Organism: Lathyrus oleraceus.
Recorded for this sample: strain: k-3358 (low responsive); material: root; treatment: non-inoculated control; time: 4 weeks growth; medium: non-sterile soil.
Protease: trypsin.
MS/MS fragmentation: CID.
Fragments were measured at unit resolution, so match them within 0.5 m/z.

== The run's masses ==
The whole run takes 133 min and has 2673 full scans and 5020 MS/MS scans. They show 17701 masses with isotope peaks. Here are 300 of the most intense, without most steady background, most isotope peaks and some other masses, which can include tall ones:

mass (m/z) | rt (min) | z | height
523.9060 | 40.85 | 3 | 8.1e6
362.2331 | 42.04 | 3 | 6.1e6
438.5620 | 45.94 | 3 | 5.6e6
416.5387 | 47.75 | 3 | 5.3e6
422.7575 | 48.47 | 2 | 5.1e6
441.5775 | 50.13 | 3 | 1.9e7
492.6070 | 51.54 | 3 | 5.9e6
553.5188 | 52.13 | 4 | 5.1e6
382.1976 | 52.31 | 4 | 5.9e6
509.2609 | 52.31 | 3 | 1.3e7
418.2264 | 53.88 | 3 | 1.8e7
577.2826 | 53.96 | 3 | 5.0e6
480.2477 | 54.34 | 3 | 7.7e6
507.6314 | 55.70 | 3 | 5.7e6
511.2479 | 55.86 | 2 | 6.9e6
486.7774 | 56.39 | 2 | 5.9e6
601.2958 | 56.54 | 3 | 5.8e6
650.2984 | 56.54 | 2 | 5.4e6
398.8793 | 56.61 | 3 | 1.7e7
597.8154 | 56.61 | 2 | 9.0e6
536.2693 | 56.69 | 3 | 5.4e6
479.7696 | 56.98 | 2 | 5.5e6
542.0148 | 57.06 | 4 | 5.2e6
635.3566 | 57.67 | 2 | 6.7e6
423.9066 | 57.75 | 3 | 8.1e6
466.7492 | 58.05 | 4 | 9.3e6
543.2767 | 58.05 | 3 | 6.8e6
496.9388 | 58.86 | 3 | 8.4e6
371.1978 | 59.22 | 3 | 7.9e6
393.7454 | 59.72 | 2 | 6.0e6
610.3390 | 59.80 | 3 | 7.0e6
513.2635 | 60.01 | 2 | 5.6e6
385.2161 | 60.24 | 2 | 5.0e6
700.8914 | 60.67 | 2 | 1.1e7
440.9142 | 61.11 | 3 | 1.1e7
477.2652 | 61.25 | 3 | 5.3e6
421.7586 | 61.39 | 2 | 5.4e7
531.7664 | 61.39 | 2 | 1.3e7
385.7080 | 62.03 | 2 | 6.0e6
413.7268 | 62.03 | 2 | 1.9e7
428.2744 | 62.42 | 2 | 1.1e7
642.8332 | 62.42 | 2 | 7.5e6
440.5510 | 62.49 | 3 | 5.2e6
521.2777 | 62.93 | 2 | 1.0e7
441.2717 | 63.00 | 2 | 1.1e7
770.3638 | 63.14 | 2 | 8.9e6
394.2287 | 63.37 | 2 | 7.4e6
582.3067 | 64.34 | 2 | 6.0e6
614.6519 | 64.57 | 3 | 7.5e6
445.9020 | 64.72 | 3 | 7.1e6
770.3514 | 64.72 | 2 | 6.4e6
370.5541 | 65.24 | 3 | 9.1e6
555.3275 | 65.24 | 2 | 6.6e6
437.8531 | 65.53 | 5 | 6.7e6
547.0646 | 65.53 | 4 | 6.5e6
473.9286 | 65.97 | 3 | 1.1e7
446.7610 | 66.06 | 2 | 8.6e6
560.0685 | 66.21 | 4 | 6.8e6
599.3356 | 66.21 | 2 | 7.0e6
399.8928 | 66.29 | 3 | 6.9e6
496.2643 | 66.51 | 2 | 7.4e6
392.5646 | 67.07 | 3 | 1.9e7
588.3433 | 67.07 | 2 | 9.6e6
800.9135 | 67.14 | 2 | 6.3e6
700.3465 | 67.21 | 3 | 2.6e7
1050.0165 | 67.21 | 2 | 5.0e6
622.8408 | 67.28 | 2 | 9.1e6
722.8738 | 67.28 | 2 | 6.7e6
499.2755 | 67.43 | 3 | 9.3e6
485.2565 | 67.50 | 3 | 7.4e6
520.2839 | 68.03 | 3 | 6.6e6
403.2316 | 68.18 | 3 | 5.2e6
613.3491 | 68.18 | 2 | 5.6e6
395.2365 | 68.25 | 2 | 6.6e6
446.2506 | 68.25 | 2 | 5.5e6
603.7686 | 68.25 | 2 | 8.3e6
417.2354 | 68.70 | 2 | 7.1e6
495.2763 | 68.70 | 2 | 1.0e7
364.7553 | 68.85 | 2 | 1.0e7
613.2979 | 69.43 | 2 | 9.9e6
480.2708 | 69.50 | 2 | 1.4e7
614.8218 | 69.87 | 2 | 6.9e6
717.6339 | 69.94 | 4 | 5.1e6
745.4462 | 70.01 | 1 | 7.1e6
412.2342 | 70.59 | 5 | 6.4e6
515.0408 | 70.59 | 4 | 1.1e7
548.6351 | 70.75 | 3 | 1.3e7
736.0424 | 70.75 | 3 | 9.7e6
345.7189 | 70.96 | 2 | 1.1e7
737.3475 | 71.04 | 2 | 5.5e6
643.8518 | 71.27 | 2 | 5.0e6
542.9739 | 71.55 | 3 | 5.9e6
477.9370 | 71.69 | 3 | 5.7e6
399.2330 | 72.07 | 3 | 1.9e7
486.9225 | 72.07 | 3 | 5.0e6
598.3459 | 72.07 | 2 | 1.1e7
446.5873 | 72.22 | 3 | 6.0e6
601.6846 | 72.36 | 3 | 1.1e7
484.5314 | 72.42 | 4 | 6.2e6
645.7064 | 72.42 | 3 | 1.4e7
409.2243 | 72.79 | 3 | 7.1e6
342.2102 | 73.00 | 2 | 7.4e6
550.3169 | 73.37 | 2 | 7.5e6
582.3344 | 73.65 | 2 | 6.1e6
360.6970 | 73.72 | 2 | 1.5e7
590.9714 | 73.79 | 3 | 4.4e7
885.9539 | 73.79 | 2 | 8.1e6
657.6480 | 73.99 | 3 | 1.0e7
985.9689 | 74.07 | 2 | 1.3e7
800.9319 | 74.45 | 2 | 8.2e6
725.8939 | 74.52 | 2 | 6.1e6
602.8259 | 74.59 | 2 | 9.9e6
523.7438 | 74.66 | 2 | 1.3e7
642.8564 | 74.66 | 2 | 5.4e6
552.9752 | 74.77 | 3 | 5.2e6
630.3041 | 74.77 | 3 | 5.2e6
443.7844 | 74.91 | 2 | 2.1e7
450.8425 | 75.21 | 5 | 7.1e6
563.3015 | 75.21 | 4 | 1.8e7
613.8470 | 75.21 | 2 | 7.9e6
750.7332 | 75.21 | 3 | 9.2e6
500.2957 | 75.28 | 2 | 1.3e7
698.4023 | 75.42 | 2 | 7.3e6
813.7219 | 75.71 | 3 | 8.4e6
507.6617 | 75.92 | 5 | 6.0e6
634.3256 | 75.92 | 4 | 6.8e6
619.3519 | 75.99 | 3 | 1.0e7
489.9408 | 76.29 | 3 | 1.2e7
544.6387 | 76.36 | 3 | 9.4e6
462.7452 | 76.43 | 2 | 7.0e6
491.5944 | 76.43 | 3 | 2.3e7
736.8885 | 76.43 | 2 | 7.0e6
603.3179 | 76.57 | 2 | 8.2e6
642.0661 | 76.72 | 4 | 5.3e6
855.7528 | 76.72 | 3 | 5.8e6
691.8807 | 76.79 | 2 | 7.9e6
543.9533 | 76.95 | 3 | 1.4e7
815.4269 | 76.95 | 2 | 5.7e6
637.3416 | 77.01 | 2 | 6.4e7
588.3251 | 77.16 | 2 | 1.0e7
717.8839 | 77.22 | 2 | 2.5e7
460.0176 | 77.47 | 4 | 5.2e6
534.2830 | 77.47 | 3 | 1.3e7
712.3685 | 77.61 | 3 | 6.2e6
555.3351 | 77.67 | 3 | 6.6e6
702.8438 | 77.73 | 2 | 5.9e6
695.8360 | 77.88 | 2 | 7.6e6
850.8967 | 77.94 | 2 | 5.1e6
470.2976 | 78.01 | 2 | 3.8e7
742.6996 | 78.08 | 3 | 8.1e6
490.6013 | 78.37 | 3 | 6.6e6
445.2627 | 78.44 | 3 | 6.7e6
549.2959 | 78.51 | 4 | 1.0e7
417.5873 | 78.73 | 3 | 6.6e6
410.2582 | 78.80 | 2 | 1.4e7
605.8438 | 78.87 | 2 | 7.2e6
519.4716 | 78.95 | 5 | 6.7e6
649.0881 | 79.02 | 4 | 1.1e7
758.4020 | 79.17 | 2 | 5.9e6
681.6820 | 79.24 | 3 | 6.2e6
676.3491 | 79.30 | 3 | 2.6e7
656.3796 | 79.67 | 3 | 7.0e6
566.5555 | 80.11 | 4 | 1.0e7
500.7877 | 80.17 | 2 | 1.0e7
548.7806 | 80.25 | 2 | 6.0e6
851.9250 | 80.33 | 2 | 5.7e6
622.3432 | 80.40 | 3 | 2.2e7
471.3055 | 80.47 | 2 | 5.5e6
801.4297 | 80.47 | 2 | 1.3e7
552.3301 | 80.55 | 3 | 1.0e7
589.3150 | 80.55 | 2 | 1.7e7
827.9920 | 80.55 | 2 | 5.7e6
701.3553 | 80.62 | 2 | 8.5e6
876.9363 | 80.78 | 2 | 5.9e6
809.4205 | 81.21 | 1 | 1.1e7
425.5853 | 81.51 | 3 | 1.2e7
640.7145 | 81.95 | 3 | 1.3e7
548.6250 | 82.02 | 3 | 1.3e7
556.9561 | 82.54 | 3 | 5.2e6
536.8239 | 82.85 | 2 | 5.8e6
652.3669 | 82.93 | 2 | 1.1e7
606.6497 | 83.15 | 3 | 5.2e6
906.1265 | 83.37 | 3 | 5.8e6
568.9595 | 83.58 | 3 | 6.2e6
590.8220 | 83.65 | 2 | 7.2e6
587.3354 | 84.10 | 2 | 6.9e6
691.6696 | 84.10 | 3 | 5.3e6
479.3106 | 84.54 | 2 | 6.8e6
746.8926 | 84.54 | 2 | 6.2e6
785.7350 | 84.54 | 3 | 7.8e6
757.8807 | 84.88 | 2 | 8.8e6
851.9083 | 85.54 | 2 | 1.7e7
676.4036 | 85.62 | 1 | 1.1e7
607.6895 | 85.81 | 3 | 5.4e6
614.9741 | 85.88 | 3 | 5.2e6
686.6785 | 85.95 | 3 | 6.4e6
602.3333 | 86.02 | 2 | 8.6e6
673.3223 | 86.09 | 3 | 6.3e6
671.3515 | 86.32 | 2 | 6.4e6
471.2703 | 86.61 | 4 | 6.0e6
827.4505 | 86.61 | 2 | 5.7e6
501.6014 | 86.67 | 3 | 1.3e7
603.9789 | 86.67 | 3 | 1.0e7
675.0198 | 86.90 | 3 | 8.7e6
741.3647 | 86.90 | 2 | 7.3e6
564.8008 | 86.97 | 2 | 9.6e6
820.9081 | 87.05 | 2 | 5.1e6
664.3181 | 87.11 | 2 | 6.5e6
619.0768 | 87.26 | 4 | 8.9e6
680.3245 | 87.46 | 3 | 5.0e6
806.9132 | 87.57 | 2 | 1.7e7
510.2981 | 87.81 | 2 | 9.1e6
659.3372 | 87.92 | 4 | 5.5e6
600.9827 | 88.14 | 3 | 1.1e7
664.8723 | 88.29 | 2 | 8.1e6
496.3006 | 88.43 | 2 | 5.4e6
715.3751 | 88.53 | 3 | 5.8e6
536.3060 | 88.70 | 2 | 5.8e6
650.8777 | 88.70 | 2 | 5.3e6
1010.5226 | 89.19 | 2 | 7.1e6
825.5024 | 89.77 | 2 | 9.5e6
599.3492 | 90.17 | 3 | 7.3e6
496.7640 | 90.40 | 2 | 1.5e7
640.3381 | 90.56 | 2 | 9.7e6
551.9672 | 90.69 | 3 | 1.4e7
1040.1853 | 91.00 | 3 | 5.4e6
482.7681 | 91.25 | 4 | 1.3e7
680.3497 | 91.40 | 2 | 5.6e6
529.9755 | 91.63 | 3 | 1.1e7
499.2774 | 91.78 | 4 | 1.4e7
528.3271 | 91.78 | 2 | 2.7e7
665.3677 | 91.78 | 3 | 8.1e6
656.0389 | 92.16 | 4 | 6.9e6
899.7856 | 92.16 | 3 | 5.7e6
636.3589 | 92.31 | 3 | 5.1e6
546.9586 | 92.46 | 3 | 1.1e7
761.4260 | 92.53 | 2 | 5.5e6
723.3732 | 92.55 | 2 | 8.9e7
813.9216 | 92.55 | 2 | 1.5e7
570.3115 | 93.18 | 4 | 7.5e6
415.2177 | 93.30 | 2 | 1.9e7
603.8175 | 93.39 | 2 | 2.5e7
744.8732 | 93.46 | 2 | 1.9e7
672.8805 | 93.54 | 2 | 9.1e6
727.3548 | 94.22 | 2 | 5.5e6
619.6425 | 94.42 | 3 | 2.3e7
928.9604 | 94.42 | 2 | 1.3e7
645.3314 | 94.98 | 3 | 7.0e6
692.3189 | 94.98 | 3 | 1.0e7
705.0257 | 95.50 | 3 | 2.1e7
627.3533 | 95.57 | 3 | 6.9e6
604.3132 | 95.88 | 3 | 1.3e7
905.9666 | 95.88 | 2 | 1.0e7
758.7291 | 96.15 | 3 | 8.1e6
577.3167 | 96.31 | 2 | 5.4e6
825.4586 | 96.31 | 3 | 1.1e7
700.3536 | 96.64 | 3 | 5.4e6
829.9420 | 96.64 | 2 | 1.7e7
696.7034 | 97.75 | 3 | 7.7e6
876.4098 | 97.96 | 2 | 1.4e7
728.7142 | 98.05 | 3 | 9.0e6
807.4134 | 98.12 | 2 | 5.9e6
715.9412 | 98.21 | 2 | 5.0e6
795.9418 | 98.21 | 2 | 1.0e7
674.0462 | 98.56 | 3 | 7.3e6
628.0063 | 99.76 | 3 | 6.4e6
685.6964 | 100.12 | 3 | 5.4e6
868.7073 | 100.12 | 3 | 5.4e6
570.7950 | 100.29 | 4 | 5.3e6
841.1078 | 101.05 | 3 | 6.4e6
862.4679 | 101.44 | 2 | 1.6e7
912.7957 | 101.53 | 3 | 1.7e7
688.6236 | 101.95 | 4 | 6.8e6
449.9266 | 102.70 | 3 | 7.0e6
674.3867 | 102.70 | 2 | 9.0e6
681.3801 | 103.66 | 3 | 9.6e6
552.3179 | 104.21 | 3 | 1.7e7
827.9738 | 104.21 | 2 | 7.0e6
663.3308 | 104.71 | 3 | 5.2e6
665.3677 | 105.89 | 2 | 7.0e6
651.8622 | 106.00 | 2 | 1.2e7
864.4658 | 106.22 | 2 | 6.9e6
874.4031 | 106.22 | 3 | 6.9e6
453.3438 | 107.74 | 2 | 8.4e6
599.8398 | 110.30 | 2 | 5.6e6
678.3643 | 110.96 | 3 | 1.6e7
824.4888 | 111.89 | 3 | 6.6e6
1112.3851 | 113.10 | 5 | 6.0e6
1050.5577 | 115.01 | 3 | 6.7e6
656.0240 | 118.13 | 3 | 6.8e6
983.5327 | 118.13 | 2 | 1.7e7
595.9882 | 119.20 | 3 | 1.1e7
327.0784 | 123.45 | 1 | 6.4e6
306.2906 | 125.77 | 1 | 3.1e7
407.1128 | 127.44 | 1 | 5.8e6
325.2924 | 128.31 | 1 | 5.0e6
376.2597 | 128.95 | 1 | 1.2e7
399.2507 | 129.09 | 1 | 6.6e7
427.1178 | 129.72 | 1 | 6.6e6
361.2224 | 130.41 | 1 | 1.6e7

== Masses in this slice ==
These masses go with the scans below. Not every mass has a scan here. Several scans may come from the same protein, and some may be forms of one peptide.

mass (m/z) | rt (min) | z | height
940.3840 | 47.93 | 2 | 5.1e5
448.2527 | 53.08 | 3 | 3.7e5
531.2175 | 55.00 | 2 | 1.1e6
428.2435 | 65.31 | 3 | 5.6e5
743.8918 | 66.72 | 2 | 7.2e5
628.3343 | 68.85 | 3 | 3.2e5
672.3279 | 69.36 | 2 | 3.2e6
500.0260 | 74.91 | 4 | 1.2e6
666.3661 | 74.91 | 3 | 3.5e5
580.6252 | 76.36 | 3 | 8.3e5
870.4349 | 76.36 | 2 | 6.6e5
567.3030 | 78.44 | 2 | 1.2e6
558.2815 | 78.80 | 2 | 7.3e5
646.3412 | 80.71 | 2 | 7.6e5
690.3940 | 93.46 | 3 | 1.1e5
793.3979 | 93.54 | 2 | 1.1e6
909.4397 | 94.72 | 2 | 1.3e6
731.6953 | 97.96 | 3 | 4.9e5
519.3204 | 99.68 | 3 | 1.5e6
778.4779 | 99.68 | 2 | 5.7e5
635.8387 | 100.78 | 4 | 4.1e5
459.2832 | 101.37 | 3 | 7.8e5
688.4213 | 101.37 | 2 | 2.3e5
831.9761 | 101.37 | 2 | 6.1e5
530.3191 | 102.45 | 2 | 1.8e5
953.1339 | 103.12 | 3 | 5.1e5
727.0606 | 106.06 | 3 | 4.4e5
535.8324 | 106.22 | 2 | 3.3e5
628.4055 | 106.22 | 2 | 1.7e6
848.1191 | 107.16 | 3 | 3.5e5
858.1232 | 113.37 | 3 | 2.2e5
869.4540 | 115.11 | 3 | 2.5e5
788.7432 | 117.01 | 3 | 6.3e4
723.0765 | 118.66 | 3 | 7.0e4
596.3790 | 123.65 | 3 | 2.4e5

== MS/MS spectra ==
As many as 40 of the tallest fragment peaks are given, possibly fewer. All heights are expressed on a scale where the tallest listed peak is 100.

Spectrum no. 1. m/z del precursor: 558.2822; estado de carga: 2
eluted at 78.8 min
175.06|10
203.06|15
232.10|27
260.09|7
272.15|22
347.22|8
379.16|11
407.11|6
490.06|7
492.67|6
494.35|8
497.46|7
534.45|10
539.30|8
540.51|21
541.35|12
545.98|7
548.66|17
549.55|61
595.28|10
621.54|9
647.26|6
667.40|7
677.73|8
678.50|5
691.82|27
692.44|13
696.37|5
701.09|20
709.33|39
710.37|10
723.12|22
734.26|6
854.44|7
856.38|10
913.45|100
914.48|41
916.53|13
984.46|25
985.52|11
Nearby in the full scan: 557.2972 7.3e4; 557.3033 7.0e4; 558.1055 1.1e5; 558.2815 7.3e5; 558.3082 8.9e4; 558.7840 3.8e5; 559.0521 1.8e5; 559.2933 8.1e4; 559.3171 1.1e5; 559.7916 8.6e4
Peptide candidates:
1. MAGFNTFTVK (0.99)
Interpreted peaks:
mz,ion
913.45,y(8)
549.55,prec-18^2+
914.48,y(8) iso1
709.33,y(6)
232.10,a(3)
984.46,y(9)
203.06,b(2)
985.52,y(9) iso1
379.16,a(4)
856.38,y(7)
595.28,y(5)
175.06,a(2)
710.37,y(6) iso1
494.35,y(4)
347.22,y(3)
260.09,b(3)
492.67,y(9)^2+
407.11,b(4)

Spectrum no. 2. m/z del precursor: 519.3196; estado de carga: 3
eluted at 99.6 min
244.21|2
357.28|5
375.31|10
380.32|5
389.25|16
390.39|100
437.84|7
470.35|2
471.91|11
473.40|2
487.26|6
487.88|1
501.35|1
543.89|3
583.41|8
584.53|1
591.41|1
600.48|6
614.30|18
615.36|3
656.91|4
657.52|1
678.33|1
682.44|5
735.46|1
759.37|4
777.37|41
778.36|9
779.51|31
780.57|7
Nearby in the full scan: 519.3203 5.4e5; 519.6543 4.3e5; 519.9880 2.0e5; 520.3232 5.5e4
Peptide candidates:
1. DGKVTLYPVILLPK (0.99)
Interpreted peaks:
mz,ion
390.39,y(7)^2+
777.37,b(7)
779.51,y(7)
614.30,b(6)
389.25,b(7)^2+
471.91,y(8)^2+
778.36,b(7) iso1
583.41,y(5)
780.57,y(7) iso1
437.84,b(8)^2+
600.48,b(11)^2+
487.26,b(9)^2+
357.28,y(3)
380.32,b(7)-18^2+
682.44,y(6)
656.91,b(12)^2+
759.37,b(7)-18
543.89,b(10)^2+
615.36,b(6) iso1
470.35,y(4)
244.21,y(2)
584.53,y(5) iso1

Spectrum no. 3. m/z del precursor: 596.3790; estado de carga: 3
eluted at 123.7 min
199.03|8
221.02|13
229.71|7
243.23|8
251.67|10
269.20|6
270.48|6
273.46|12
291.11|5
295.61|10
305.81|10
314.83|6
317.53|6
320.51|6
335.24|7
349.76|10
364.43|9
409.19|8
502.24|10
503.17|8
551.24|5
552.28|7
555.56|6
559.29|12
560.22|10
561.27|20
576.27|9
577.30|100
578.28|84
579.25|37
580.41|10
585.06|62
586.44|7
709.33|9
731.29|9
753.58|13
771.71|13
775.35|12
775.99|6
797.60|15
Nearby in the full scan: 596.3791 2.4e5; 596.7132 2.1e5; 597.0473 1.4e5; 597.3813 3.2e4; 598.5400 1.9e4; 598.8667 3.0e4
Peptide candidates: no confident match

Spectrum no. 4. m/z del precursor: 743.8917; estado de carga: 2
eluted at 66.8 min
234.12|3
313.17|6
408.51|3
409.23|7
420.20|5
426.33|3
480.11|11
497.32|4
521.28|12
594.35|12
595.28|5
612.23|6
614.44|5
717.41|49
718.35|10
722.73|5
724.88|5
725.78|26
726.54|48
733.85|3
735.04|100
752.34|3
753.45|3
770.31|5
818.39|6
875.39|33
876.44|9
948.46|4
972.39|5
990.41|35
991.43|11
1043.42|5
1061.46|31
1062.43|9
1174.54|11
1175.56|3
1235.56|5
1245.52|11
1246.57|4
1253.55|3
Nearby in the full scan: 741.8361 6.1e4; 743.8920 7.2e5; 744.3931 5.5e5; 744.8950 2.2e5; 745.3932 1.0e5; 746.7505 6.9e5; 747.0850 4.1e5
Peptide candidates:
1. QLALADGTPVTGESK (0.99)
Interpreted peaks:
mz,ion
735.04,prec-18^2+
717.41,y(7)
990.41,y(10)
875.39,y(9)
1061.46,y(11)
521.28,y(5)
594.35,b(6)-18
1245.52,y(13)
1174.54,y(12)
480.11,b(5)-17
991.43,y(10) iso1
718.35,y(7) iso1
876.44,y(9) iso1
1062.43,y(11) iso1
409.23,b(4)-17
818.39,y(8)
612.23,b(6)
313.17,b(3)
972.39,y(10)-18
420.20,y(4)
1235.56,b(13)-18
614.44,y(13)-18^2+
770.31,b(8)
1043.42,y(11)-18
497.32,b(5)
948.46,b(10)-18
1246.57,y(13) iso1
426.33,b(4)
1175.56,y(12) iso1
1253.55,b(13)
752.34,b(8)-18
234.12,y(2)

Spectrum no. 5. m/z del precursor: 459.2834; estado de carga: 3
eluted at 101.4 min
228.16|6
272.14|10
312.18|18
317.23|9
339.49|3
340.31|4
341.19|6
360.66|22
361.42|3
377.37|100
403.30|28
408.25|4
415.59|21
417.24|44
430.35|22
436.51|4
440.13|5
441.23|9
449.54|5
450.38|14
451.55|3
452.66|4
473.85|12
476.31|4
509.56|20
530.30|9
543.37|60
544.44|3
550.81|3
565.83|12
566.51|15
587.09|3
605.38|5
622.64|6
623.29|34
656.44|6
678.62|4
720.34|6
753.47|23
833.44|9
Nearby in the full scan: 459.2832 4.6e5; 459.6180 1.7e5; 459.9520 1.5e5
Peptide candidates:
1. FKAFEPILLLGK (0.99)
Interpreted peaks:
mz,ion
377.37,y(7)^2+
543.37,y(5)
417.24,b(7)^2+
623.29,b(5)
753.47,y(7)
430.35,y(4)
360.66,b(6)^2+
312.18,b(5)^2+
473.85,b(8)^2+
272.14,y(5)^2+
317.23,y(3)
833.44,b(7)
530.30,b(9)^2+
656.44,y(6)
720.34,b(6)
605.38,b(5)-18
476.31,b(4)-18
408.25,b(7)-18^2+
544.44,y(5) iso1
550.81,y(10)^2+

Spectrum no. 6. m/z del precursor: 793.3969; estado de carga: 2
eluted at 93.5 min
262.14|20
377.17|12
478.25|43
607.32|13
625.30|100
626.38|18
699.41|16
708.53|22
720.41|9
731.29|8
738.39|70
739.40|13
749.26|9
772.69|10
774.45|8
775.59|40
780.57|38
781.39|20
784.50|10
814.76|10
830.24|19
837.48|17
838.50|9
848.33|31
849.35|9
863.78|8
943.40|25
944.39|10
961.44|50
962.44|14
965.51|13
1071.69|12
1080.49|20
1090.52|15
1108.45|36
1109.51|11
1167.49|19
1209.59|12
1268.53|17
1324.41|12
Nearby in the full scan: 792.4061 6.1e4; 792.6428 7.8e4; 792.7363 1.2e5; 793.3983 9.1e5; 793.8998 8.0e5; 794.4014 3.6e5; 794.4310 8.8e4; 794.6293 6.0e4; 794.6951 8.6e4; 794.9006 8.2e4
Peptide candidates:
1. GLFTSDQVLFTDSR (0.99)
Interpreted peaks:
mz,ion
625.30,y(5)
738.39,y(6)
961.44,b(9)
478.25,y(4)
1108.45,b(10)
848.33,b(8)
943.40,b(9)-18
708.53,y(12)^2+
1080.49,y(9)
262.14,y(2)
1167.49,y(10)
626.38,y(5) iso1
837.48,y(7)
1268.53,y(11)
699.41,y(12)-18^2+
1090.52,b(10)-18
962.44,b(9) iso1
739.40,y(6) iso1
965.51,y(8)
607.32,y(5)-18
1209.59,b(11)
377.17,y(3)
1109.51,b(10) iso1
944.39,b(9)-18 iso1
784.50,prec-18^2+
720.41,y(6)-18
849.35,b(8) iso1
749.26,b(7)
838.50,y(7) iso1
731.29,b(7)-18

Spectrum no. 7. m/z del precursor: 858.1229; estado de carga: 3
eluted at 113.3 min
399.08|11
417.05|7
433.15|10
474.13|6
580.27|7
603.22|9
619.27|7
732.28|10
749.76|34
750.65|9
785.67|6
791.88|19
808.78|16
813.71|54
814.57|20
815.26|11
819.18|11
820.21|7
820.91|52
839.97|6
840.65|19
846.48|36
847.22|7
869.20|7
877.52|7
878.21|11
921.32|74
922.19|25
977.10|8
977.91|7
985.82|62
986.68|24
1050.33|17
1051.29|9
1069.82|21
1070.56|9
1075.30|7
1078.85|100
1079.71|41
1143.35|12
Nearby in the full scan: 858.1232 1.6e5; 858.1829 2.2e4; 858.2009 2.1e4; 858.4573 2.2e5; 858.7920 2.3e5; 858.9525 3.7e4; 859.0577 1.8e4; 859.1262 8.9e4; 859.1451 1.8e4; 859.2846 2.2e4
Peptide candidates:
1. (ac)-ASSEGEESQQPQLVLADKLFLLK (0.90)
Interpreted peaks:
mz,ion
1078.85,y(19)^2+
921.32,y(16)^2+
985.82,y(17)^2+
813.71,y(14)^2+ or b(15)^2+
820.91,y(22)^3+
749.76,y(13)^2+
1069.82,y(19)-18^2+
1050.33,y(18)^2+
1143.35,y(20)^2+
819.18,b(8)
399.08,b(4)-18
732.28,b(7)
603.22,b(6)
417.05,b(4)
1075.30,b(10)
580.27,y(10)^2+
877.52,y(15)^2+
820.21,b(8) iso1
474.13,b(5)
839.97,b(16)-18^2+

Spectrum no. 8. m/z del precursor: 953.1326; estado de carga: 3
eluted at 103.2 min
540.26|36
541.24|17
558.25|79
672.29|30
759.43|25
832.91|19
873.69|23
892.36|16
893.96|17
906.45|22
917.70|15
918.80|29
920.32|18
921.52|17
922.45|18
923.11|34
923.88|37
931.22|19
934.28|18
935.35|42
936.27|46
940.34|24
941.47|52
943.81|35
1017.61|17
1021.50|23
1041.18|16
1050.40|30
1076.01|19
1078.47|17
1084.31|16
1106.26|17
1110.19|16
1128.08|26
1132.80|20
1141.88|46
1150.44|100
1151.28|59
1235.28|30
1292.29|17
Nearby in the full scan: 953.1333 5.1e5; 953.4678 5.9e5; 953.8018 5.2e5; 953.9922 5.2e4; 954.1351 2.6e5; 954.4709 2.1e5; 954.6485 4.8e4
Peptide candidates: unknown

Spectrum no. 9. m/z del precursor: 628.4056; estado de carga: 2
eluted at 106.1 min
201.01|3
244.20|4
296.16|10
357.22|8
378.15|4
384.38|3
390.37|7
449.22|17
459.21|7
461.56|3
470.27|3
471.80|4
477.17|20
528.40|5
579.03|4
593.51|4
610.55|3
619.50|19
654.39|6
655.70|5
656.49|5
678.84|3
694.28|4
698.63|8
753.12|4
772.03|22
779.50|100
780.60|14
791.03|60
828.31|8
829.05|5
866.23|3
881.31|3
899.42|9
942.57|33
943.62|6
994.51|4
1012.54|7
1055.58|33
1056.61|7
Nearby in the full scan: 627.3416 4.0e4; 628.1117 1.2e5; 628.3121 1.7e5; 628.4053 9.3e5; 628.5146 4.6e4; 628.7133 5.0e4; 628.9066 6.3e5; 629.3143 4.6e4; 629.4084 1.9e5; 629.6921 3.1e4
Compared with scan 2, this peptide measures about 300.14 Da lighter. Recurring here: that scan's y(2), y(3), y(4), y(7), y(7)^2+ and y(8)^2+. Shifted by that mass: that scan's b(7) to 477.17 (b(4) here).
Peptide candidates:
1. VTLYPVILLPK (0.99)
Interpreted peaks:
mz,ion
779.50,y(7)
1055.58,y(9)
942.57,y(8)
477.17,b(4)
619.50,prec-18^2+
449.22,a(4)
780.60,y(7) iso1
296.16,b(3)-18
899.42,b(8)
357.22,y(3)
459.21,b(4)-18
390.37,y(7)^2+
1056.61,y(9) iso1
1012.54,b(9)
943.62,y(8) iso1
528.40,y(9)^2+
244.20,y(2)
579.03,y(10)^2+
994.51,b(9)-18
471.80,y(8)^2+
470.27,y(4)
201.01,b(2)

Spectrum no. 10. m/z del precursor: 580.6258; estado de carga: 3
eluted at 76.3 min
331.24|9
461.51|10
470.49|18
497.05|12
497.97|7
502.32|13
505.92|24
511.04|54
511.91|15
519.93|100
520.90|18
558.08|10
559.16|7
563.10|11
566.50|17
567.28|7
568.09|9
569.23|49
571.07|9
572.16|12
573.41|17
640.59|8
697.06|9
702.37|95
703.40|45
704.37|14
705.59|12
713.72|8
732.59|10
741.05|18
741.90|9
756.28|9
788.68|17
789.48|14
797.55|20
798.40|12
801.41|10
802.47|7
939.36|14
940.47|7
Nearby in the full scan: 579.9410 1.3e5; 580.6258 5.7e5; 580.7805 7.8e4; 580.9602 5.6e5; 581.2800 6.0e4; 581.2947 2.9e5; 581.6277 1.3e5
Peptide candidates:
1. VHGWETDNVEEIAIK (0.99)
Interpreted peaks:
mz,ion
519.93,b(9)^2+
702.37,y(6)
703.40,y(6) iso1
797.55,b(14)^2+
470.49,b(8)^2+
741.05,b(13)^2+
573.41,y(5)
566.50,y(10)^2+
939.36,b(8)
801.41,y(7)
331.24,y(3)
940.47,b(8) iso1

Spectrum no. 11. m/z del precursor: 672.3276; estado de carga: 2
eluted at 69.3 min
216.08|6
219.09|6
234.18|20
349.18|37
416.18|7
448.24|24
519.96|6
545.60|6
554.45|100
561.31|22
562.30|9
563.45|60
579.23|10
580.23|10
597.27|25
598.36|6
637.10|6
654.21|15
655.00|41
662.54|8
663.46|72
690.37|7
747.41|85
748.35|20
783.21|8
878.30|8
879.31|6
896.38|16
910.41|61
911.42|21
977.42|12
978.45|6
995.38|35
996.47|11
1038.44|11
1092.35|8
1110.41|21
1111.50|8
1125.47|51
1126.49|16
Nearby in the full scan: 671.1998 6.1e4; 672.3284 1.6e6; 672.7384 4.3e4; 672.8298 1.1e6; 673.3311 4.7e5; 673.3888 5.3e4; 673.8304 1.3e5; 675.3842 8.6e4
Peptide candidates:
1. AFSQYGEIVDSK (0.99)
Interpreted peaks:
mz,ion
554.45,y(10)-18^2+
747.41,y(7)
663.46,prec-18^2+
910.41,y(8)
563.45,y(10)^2+
1125.47,y(10)
349.18,y(3)
995.38,b(9)
597.27,b(5)
448.24,y(4)
561.31,y(5)
911.42,y(8) iso1
1110.41,b(10)
748.35,y(7) iso1
234.18,y(2)
1126.49,y(10) iso1
896.38,b(8)
654.21,b(6)
977.42,b(9)-18
1038.44,y(9)
996.47,b(9) iso1
579.23,b(5)-18
562.30,y(5) iso1
878.30,b(8)-18
1111.50,b(10) iso1
783.21,b(7)
416.18,b(4)-18
690.37,y(6)
598.36,b(5) iso1
216.08,y(2)-18
219.09,b(2)
519.96,y(9)^2+

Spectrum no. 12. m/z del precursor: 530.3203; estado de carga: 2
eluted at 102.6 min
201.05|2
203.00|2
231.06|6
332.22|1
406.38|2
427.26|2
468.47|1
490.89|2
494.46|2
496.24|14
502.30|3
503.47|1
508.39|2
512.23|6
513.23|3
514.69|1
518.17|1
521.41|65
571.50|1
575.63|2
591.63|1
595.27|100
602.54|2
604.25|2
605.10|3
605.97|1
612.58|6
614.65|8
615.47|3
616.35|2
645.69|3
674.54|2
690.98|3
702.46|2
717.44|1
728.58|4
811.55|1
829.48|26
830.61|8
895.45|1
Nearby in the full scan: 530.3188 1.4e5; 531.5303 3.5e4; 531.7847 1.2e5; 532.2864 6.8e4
Peptide candidates:
1. TETLLELLK (0.98)
Interpreted peaks:
mz,ion
521.41,prec-18^2+
829.48,y(7)
830.61,y(7) iso1
231.06,b(2)
728.58,y(6)
502.30,y(4)
427.26,b(4)-18
203.00,a(2)
503.47,y(4) iso1

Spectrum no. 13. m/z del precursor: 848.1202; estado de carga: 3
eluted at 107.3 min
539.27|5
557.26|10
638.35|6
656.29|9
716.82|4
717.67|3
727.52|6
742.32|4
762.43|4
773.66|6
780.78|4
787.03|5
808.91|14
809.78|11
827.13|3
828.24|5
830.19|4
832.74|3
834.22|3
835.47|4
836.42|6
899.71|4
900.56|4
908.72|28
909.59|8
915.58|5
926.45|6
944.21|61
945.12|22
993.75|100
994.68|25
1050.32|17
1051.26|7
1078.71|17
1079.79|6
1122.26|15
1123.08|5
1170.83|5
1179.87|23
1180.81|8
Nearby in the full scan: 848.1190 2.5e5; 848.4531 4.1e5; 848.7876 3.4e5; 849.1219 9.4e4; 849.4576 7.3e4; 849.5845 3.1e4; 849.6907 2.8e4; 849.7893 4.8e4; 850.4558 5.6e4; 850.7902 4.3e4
Peptide candidates:
1. ALDSGIVAQAALDVFTVEPPAKDSK (0.90)
Interpreted peaks:
mz,ion
993.75,y(19)^2+
944.21,y(18)^2+
908.72,y(17)^2+
1179.87,y(23)^2+
1050.32,y(20)^2+
1078.71,y(21)^2+
1122.26,y(22)^2+
808.91,y(15)^2+
557.26,b(6)
656.29,b(7)
926.45,b(10)
638.35,b(7)-18
773.66,y(14)^2+
539.27,b(6)-18
742.32,y(7)
716.82,y(13)^2+

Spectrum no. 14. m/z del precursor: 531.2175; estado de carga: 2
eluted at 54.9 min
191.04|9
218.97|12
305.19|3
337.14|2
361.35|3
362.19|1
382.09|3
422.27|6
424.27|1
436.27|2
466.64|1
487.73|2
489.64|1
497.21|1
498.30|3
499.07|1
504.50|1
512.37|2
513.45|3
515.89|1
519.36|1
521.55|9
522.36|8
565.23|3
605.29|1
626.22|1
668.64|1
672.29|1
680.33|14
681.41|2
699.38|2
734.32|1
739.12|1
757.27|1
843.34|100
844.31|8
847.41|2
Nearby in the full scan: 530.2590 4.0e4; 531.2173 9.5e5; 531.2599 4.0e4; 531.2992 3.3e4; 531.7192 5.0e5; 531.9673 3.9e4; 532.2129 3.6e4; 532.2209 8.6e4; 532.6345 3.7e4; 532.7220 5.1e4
Peptide candidates:
1. SMYDEMSAK (0.99)
Interpreted peaks:
mz,ion
843.34,y(7)
680.33,y(6)
218.97,b(2) or y(4)^2+
191.04,a(2)
844.31,b(7)
422.27,y(7)^2+
305.19,y(3)
382.09,b(3)
565.23,y(5)
436.27,y(4)
681.41,y(6) iso1
626.22,b(5)
497.21,b(4)
757.27,b(6)

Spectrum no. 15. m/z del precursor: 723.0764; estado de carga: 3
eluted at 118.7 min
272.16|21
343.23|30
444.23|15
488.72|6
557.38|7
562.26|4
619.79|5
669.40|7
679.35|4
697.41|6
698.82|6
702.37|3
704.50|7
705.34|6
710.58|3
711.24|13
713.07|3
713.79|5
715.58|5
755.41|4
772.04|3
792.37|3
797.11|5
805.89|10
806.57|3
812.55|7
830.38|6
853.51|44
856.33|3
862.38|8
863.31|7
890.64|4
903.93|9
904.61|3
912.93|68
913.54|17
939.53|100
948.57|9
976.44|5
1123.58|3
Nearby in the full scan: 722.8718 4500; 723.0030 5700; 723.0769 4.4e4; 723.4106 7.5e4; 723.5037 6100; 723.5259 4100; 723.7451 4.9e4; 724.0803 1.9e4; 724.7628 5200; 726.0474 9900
Peptide candidates:
1. (ac)-AALKPGVIALFDVDGTLTAPR (0.99)
Interpreted peaks:
mz,ion
939.53,b(19)-18^2+
912.93,b(18)^2+
853.51,b(17)-18^2+
343.23,y(3)
272.16,y(2)
444.23,y(4)
805.89,b(16)^2+
903.93,b(18)-18^2+
948.57,b(19)^2+
862.38,b(17)^2+ or y(17)-18^2+
669.40,b(13)^2+
557.38,y(5)
488.72,b(10)^2+
697.41,y(7)-18
830.38,y(8)
619.79,b(12)^2+
679.35,b(7)
755.41,b(15)^2+
1123.58,b(11)
792.37,b(8)

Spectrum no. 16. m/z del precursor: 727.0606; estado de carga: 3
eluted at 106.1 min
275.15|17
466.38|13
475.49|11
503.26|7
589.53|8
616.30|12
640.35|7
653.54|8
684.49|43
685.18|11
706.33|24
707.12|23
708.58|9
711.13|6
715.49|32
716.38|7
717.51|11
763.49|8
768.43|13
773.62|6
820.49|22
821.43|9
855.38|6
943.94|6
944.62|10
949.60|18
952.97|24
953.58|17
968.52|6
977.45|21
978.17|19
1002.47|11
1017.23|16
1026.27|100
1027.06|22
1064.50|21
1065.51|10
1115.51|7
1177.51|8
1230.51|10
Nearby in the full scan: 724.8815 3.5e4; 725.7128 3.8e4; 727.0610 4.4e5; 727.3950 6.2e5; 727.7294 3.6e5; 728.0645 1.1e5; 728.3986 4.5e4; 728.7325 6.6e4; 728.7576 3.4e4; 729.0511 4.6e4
Peptide candidates:
1. KPGGSLIDSFLDEGFILDKK (0.99)
Interpreted peaks:
mz,ion
1026.27,y(19)^2+
684.49,y(19)^3+
706.33,y(12)^2+
952.97,b(18)^2+
820.49,y(7)
977.45,y(18)^2+
1064.50,y(9)
275.15,y(2)
1017.23,b(19)^2+ or y(19)-18^2+
768.43,b(8)
616.30,y(5) or b(12)^2+
1002.47,b(10)
475.49,y(8)^2+
1065.51,y(9) iso1
1230.51,b(12)
821.43,y(7) iso1
763.49,y(6)
589.53,y(10)^2+
1177.51,y(10)
503.26,y(4)
1115.51,b(11)
943.94,b(18)-18^2+
855.38,b(9)
968.52,y(18)-18^2+

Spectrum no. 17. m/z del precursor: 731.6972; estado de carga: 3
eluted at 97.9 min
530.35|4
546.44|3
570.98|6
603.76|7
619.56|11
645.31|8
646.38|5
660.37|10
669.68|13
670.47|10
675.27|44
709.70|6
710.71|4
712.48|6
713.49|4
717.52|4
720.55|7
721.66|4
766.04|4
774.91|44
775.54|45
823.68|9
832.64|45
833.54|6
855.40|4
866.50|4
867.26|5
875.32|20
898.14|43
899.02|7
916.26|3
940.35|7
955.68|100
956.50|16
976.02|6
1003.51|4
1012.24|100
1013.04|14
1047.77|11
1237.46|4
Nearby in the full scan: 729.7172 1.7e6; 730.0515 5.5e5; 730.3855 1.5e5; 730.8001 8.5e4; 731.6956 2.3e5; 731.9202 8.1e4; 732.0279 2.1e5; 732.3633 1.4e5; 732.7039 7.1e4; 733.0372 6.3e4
Peptide candidates:
1. VAIDMDPITPHAFDNVYFK (0.99)
Interpreted peaks:
mz,ion
1012.24,y(17)^2+
955.68,y(16)^2+
832.64,y(14)^2+
675.27,y(17)^3+
774.91,y(13)^2+
898.14,y(15)^2+
669.68,y(11)^2+ or y(17)-17^3+
619.56,y(10)^2+
1047.77,y(18)^2+
823.68,y(14)-18^2+
645.31,b(6)
570.98,y(9)^2+
855.40,b(8)
1003.51,y(8)
1237.46,y(10)
530.35,b(5)

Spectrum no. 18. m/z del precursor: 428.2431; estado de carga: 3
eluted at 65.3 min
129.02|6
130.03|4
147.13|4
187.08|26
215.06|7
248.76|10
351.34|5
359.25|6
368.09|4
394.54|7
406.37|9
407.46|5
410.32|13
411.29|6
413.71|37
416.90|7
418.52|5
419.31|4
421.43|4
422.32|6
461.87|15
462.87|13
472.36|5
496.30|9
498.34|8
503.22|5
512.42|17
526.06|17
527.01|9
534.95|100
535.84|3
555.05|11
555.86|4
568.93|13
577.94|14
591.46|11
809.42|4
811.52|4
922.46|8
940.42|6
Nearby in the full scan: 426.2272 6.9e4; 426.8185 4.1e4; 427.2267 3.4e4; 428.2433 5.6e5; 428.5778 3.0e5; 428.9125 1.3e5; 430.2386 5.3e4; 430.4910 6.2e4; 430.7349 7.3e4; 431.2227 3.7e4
Peptide candidates:
1. TLKEWEHVIK (0.99)
Interpreted peaks:
mz,ion
534.95,y(8)^2+
187.08,a(2)
526.06,y(8)-18^2+
512.42,b(8)^2+
461.87,y(7)-18^2+
568.93,b(9)^2+
591.46,y(9)^2+
248.76,y(4)^2+
496.30,y(4)
406.37,y(6)^2+
922.46,y(7)-18
215.06,b(2)
422.32,prec-18^3+
359.25,y(3)
129.02,y(1)-18
940.42,y(7)
472.36,b(4)
503.22,b(8)-18^2+
147.13,y(1)
811.52,y(6)

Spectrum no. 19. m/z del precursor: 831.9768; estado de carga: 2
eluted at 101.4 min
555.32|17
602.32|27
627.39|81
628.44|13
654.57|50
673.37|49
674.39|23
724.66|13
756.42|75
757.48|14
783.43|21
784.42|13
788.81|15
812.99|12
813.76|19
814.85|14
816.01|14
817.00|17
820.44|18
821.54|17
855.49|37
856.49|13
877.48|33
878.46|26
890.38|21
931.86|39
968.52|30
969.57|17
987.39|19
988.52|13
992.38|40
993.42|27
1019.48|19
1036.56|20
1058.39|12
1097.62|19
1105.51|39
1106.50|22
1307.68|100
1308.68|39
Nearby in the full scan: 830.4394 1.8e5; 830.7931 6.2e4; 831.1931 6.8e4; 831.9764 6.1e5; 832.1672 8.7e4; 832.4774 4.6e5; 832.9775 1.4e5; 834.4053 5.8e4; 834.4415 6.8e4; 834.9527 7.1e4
Peptide candidates:
1. INGAPIELVEPEILR (0.90)
Interpreted peaks:
mz,ion
1307.68,y(11)
627.39,y(5)
756.42,y(6)
654.57,y(11)^2+
1308.68,y(11) iso1
855.49,y(7)
968.52,y(8)
1036.56,b(10)
1019.48,b(10)-17
1097.62,y(9)
969.57,y(8) iso1
757.48,y(6) iso1
628.44,y(5) iso1
856.49,y(7) iso1

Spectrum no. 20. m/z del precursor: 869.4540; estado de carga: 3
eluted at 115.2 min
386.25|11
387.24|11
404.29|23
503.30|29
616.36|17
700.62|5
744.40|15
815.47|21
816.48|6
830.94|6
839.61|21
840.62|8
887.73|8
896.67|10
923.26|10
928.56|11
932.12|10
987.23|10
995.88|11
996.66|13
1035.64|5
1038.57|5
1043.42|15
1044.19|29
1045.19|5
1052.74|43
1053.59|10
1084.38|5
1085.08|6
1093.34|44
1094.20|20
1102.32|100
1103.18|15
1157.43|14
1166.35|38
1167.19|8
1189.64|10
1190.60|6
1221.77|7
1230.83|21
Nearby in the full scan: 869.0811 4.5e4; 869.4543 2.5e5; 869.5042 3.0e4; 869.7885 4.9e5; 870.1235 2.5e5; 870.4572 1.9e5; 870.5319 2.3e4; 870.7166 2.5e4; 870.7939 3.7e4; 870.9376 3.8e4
Peptide candidates:
1. EKLVDTNGAGDAFVGGFLAQLVQEK (0.90)
Interpreted peaks:
mz,ion
1102.32,b(22)^2+
1093.34,b(22)-18^2+
1052.74,b(21)^2+
1166.35,b(23)^2+
503.30,y(4)
404.29,y(3)
1230.83,b(24)^2+
815.47,y(7)
616.36,y(5)
744.40,y(6)
386.25,y(3)-18
995.88,b(20)^2+
928.56,y(8)
896.67,b(18)^2+
932.12,b(19)^2+
987.23,b(20)-18^2+
1189.64,y(11)
1221.77,b(24)-18^2+
816.48,y(7) iso1
1190.60,y(11) iso1

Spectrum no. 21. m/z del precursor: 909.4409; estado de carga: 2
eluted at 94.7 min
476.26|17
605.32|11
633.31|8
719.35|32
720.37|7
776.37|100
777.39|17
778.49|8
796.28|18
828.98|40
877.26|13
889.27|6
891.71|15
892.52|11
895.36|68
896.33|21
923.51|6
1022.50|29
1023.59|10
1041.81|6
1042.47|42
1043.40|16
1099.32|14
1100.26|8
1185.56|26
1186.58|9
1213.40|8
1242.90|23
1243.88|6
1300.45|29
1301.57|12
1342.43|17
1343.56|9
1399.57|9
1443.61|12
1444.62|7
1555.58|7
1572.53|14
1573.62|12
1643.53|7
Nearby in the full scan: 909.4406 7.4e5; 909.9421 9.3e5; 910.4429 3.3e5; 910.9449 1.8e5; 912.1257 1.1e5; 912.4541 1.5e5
Peptide candidates:
1. ALAYVDYVFGNETEAR (0.99)
Interpreted peaks:
mz,ion
776.37,y(7)
895.36,b(8)
1042.47,b(9)
719.35,y(6)
1022.50,y(9)
1300.45,y(11)
1185.56,y(10)
896.33,b(8) iso1
796.28,b(7)
1342.43,b(12)
476.26,y(4)
777.39,y(7) iso1
1043.40,b(9) iso1
1572.53,b(14)
1099.32,b(10)
877.26,b(8)-18
1301.57,y(11) iso1
1573.62,b(14) iso1
1443.61,b(13)
605.32,y(5) or a(6)
1023.59,y(9) iso1
1186.58,y(10) iso1
1343.56,b(12) iso1
1399.57,y(12)
1213.40,b(11)
633.31,b(6)
1100.26,b(10) iso1
1643.53,b(15)
1444.62,b(13) iso1
720.37,y(6) iso1
1555.58,b(14)-17
923.51,y(8)

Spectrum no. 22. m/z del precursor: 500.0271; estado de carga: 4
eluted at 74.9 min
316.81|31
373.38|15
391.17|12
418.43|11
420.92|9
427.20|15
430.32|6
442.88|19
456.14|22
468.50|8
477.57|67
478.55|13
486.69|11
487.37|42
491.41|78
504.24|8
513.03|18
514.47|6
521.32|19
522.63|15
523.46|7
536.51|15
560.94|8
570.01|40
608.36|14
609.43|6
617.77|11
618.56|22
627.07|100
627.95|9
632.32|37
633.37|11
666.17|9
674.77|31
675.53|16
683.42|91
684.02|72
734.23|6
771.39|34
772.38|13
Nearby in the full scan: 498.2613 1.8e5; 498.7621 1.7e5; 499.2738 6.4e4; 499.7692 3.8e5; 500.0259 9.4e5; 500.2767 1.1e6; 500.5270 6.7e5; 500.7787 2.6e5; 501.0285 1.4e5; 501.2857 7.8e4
Peptide candidates:
1. KFDIQLNNAILAEDKHK (0.99)
Interpreted peaks:
mz,ion
627.07,y(11)^2+
683.42,y(12)^2+
477.57,y(8)^2+
487.37,b(8)^2+
570.01,y(10)^2+
632.32,b(5)
316.81,b(5)^2+
456.14,y(12)^3+
513.03,y(9)^2+
536.51,y(14)^3+
522.63,b(9)^2+
391.17,b(3)
418.43,y(11)^3+
633.37,b(5) iso1
420.92,y(7)^2+
504.24,b(4)
430.32,b(7)^2+

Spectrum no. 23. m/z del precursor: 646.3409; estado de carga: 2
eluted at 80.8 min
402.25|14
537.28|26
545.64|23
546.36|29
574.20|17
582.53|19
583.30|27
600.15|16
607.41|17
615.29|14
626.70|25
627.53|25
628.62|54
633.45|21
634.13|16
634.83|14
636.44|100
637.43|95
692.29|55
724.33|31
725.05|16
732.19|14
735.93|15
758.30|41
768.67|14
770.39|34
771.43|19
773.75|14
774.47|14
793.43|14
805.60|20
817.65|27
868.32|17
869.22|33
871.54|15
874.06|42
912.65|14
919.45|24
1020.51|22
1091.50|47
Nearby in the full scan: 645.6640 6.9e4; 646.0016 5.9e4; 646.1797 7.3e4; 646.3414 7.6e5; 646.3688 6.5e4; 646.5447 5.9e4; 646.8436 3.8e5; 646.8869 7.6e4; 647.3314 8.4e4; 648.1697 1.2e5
Peptide candidates:
1. SLATNLSEELSK (0.90)
Interpreted peaks:
mz,ion
692.29,y(6)
1091.50,y(10)
546.36,y(10)^2+
583.30,b(6)-17
919.45,y(8)
1020.51,y(9)

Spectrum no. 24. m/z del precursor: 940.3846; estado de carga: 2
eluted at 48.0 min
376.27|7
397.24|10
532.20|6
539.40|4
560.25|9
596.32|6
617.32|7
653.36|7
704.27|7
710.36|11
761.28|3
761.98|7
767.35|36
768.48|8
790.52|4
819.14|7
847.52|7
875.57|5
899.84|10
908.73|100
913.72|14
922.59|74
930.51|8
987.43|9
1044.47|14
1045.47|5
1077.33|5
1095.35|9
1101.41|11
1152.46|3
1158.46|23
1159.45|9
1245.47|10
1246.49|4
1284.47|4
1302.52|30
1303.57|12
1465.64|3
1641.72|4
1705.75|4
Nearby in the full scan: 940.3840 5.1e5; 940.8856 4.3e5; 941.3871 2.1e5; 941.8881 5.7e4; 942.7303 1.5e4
Peptide candidates:
1. EGGGGGYGSGGGGYGGGGYGGSR (0.99)
Interpreted peaks:
mz,ion
767.35,y(9)
1302.52,y(16)
1158.46,y(14)
1044.47,y(12)
1303.57,y(16) iso1
710.36,y(8)
1101.41,y(13)
1245.47,y(15)
397.24,b(6)-18
1159.45,y(14) iso1
987.43,y(11)
560.25,b(7)-18
1095.35,b(14)-18
930.51,y(10)
768.48,y(9) iso1
847.52,y(21)^2+
704.27,b(9)-18
653.36,y(7)
376.27,y(4)
761.98,y(18)^2+
819.14,y(20)^2+
617.32,b(8)-18
596.32,y(6)
1045.47,y(12) iso1
1284.47,b(17)
790.52,y(19)^2+
539.40,y(5)
1246.49,y(15) iso1
1705.75,b(22)
1152.46,b(15)-18
761.28,b(10)-18
1465.64,y(17)

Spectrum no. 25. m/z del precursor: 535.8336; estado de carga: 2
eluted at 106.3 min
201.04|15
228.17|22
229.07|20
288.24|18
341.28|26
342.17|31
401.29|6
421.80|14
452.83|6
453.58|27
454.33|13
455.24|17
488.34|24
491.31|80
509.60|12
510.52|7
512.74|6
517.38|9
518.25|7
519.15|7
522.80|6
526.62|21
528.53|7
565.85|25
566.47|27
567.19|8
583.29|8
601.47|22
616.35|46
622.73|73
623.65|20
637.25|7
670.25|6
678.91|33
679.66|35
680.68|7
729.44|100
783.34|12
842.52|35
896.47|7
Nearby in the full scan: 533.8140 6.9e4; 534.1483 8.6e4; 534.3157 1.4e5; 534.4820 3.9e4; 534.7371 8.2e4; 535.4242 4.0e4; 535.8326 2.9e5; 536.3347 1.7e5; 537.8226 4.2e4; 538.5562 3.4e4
Peptide candidates:
1. DLIIQSLLR (0.99)
Interpreted peaks:
mz,ion
729.44,y(6)
616.35,y(5)
842.52,y(7)
342.17,b(3)
488.34,y(4)
526.62,prec-18^2+
229.07,b(2)
288.24,y(2)
455.24,b(4)
201.04,a(2)
421.80,y(7)^2+
783.34,b(7)
583.29,b(5)
896.47,b(8)
401.29,y(3)
670.25,b(6)

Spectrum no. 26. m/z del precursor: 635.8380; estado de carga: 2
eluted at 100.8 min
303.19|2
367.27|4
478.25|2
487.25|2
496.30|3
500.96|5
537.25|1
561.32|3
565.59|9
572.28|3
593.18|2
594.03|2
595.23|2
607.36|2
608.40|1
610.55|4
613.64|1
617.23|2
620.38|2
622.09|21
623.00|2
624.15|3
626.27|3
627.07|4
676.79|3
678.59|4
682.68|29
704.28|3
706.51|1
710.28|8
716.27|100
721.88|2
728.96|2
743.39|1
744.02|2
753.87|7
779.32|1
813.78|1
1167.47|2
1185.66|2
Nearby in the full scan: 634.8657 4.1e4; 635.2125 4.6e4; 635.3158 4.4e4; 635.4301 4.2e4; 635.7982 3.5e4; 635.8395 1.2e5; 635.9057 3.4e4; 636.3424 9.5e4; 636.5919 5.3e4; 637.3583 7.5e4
Peptide candidates:
1. ASRPQNVWANK (0.35)
Interpreted peaks:
mz,ion
627.07,prec-18^2+
626.27,a(6)
617.23,y(5)

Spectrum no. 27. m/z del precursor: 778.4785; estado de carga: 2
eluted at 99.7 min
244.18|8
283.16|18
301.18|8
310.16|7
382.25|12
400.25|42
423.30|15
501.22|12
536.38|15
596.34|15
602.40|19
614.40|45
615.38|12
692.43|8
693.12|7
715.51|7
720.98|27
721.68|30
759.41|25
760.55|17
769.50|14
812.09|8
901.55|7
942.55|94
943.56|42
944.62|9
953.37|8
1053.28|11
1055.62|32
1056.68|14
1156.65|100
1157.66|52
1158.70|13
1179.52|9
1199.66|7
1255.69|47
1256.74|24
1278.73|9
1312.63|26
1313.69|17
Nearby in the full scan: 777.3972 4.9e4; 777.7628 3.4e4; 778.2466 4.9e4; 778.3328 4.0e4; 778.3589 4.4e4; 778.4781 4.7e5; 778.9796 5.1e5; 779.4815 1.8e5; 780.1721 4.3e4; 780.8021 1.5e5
Against scan 9, the neutral mass is about 300.15 Da heavier. Recurring here: that scan's y(2), y(8) and y(9). Shifted by that mass: that scan's b(2) to 501.22 (b(5) here), b(8) to 1199.66 (b(11) here), b(9) to 1312.63 (b(12) here).
Peptide candidates:
1. DGKVTLYPVILLPK (0.99)
Interpreted peaks:
mz,ion
1156.65,y(10)
942.55,y(8)
1157.66,y(10) iso1
1255.69,y(11)
614.40,b(6)
400.25,b(4)
943.56,y(8) iso1
1055.62,y(9)
720.98,y(13)^2+
1312.63,b(12)
759.41,b(7)-18
1256.74,y(11) iso1
283.16,b(3)-18
1313.69,b(12) iso1
596.34,b(6)-18
769.50,prec-18^2+
1056.68,y(9) iso1
382.25,b(4)-18
615.38,b(6) iso1
501.22,b(5)
692.43,y(12)^2+
244.18,y(2)
301.18,b(3)
1199.66,b(11)

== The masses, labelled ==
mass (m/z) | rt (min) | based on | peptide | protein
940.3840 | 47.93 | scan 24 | EGGGGGYGSGGGGYGGGGYGGSR | RRM domain-containing protein (A0A9D5A092)
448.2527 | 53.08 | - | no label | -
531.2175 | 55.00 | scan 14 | SMYDEMSAK | Adenosine kinase (A0A9D5A7P3)
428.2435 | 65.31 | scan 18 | TLKEWEHVIK | Uncharacterized protein (A0A9D4WTE2)
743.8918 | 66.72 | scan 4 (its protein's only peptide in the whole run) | QLALADGTPVTGESK | Acyl carrier protein (A0A9D5BPF8) (rests on one peptide)
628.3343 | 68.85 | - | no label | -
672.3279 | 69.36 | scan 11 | AFSQYGEIVDSK | RRM domain-containing protein (A0A9D5A092)
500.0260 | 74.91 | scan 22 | KFDIQLNNAILAEDKHK | Adenosine kinase (A0A9D5A7P3)
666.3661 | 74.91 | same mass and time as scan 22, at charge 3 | KFDIQLNNAILAEDKHK | Adenosine kinase (A0A9D5A7P3)
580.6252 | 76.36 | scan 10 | VHGWETDNVEEIAIK | Adenosine kinase (A0A9D5A7P3)
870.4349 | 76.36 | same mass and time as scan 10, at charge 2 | VHGWETDNVEEIAIK | Adenosine kinase (A0A9D5A7P3)
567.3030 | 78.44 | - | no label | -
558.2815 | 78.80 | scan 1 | MAGFNTFTVK | Uncharacterized protein (A0A9D4WTE2)
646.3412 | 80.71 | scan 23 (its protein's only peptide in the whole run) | SLATNLSEELSK | Chalcone-flavonone isomerase family protein (A0A9D5AEJ6) (rests on one peptide)
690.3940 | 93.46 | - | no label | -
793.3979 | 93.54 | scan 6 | GLFTSDQVLFTDSR | Peroxidase (A0A9D4YHV7)
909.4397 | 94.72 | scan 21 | ALAYVDYVFGNETEAR | Adenosine kinase (A0A9D5A7P3)
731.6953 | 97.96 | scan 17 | VAIDMDPITPHAFDNVYFK | Peroxidase (A0A9D4YHV7)
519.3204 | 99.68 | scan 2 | DGKVTLYPVILLPK | Adenosine kinase (A0A9D5A7P3)
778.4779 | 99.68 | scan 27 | DGKVTLYPVILLPK | Adenosine kinase (A0A9D5A7P3)
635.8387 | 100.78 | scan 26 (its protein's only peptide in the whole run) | ASRPQNVWANK (only a guess) | NAD(P)H dehydrogenase (quinone) (A0A9D4XLK8), if the peptide is right (rests on one peptide)
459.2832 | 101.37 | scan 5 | FKAFEPILLLGK | 40S ribosomal protein S16 (A0A9D4YMT2)
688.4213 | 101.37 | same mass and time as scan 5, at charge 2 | FKAFEPILLLGK | 40S ribosomal protein S16 (A0A9D4YMT2)
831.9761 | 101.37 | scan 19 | INGAPIELVEPEILR | 40S ribosomal protein S16 (A0A9D4YMT2)
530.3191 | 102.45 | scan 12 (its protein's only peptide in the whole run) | TETLLELLK | Glucose-1-phosphate adenylyltransferase (A0A9D4WIQ9) (rests on one peptide)
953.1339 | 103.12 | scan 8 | no label | -
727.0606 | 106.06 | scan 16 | KPGGSLIDSFLDEGFILDKK | CCT-beta (A0A9D4XY30)
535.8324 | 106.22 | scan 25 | DLIIQSLLR | V-type proton ATPase subunit E1 (A0A9D5B8X4)
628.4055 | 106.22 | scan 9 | VTLYPVILLPK | Adenosine kinase (A0A9D5A7P3)
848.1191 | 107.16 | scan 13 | ALDSGIVAQAALDVFTVEPPAKDSK | D-3-phosphoglycerate dehydrogenase (A0A9D4WGM7)
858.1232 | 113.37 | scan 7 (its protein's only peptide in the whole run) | (ac)-ASSEGEESQQPQLVLADKLFLLK | Proteasome regulatory particle subunit (A0A9D4XD73) (rests on one peptide)
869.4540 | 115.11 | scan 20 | EKLVDTNGAGDAFVGGFLAQLVQEK | Adenosine kinase (A0A9D5A7P3)
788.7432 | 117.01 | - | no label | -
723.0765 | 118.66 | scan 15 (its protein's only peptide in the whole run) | (ac)-AALKPGVIALFDVDGTLTAPR | Phosphomannomutase (A0A9D4XX83) (rests on one peptide)
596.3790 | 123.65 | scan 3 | no label | -

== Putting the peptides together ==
- Scans 1 and 18: 2 peptides of Uncharacterized protein (KIW84_053004, A0A9D4WTE2). These scans cover residues 330-349 of its 362 residues.
- Scans 2, 9, 10, 14, 20, 21, 22 and 27: 7 peptides of Adenosine kinase (KIW84_061963, A0A9D5A7P3). These scans cover residues 28-53, 209-224, 229-243 and 272-310 of its 341 residues.
- Scans 5 and 19: 2 peptides of 40S ribosomal protein S16 (KIW84_010238, A0A9D4YMT2). These scans cover residues 48-74 of its 160 residues.
- Scans 6 and 17: 2 peptides of Peroxidase (KIW84_024982, A0A9D4YHV7). These scans cover residues 295-313 and 320-333 of its 379 residues.
- Scans 11 and 24: 2 peptides of RRM domain-containing protein (KIW84_074274, A0A9D5A092). These scans cover residues 27-38 and 120-142 of its 168 residues.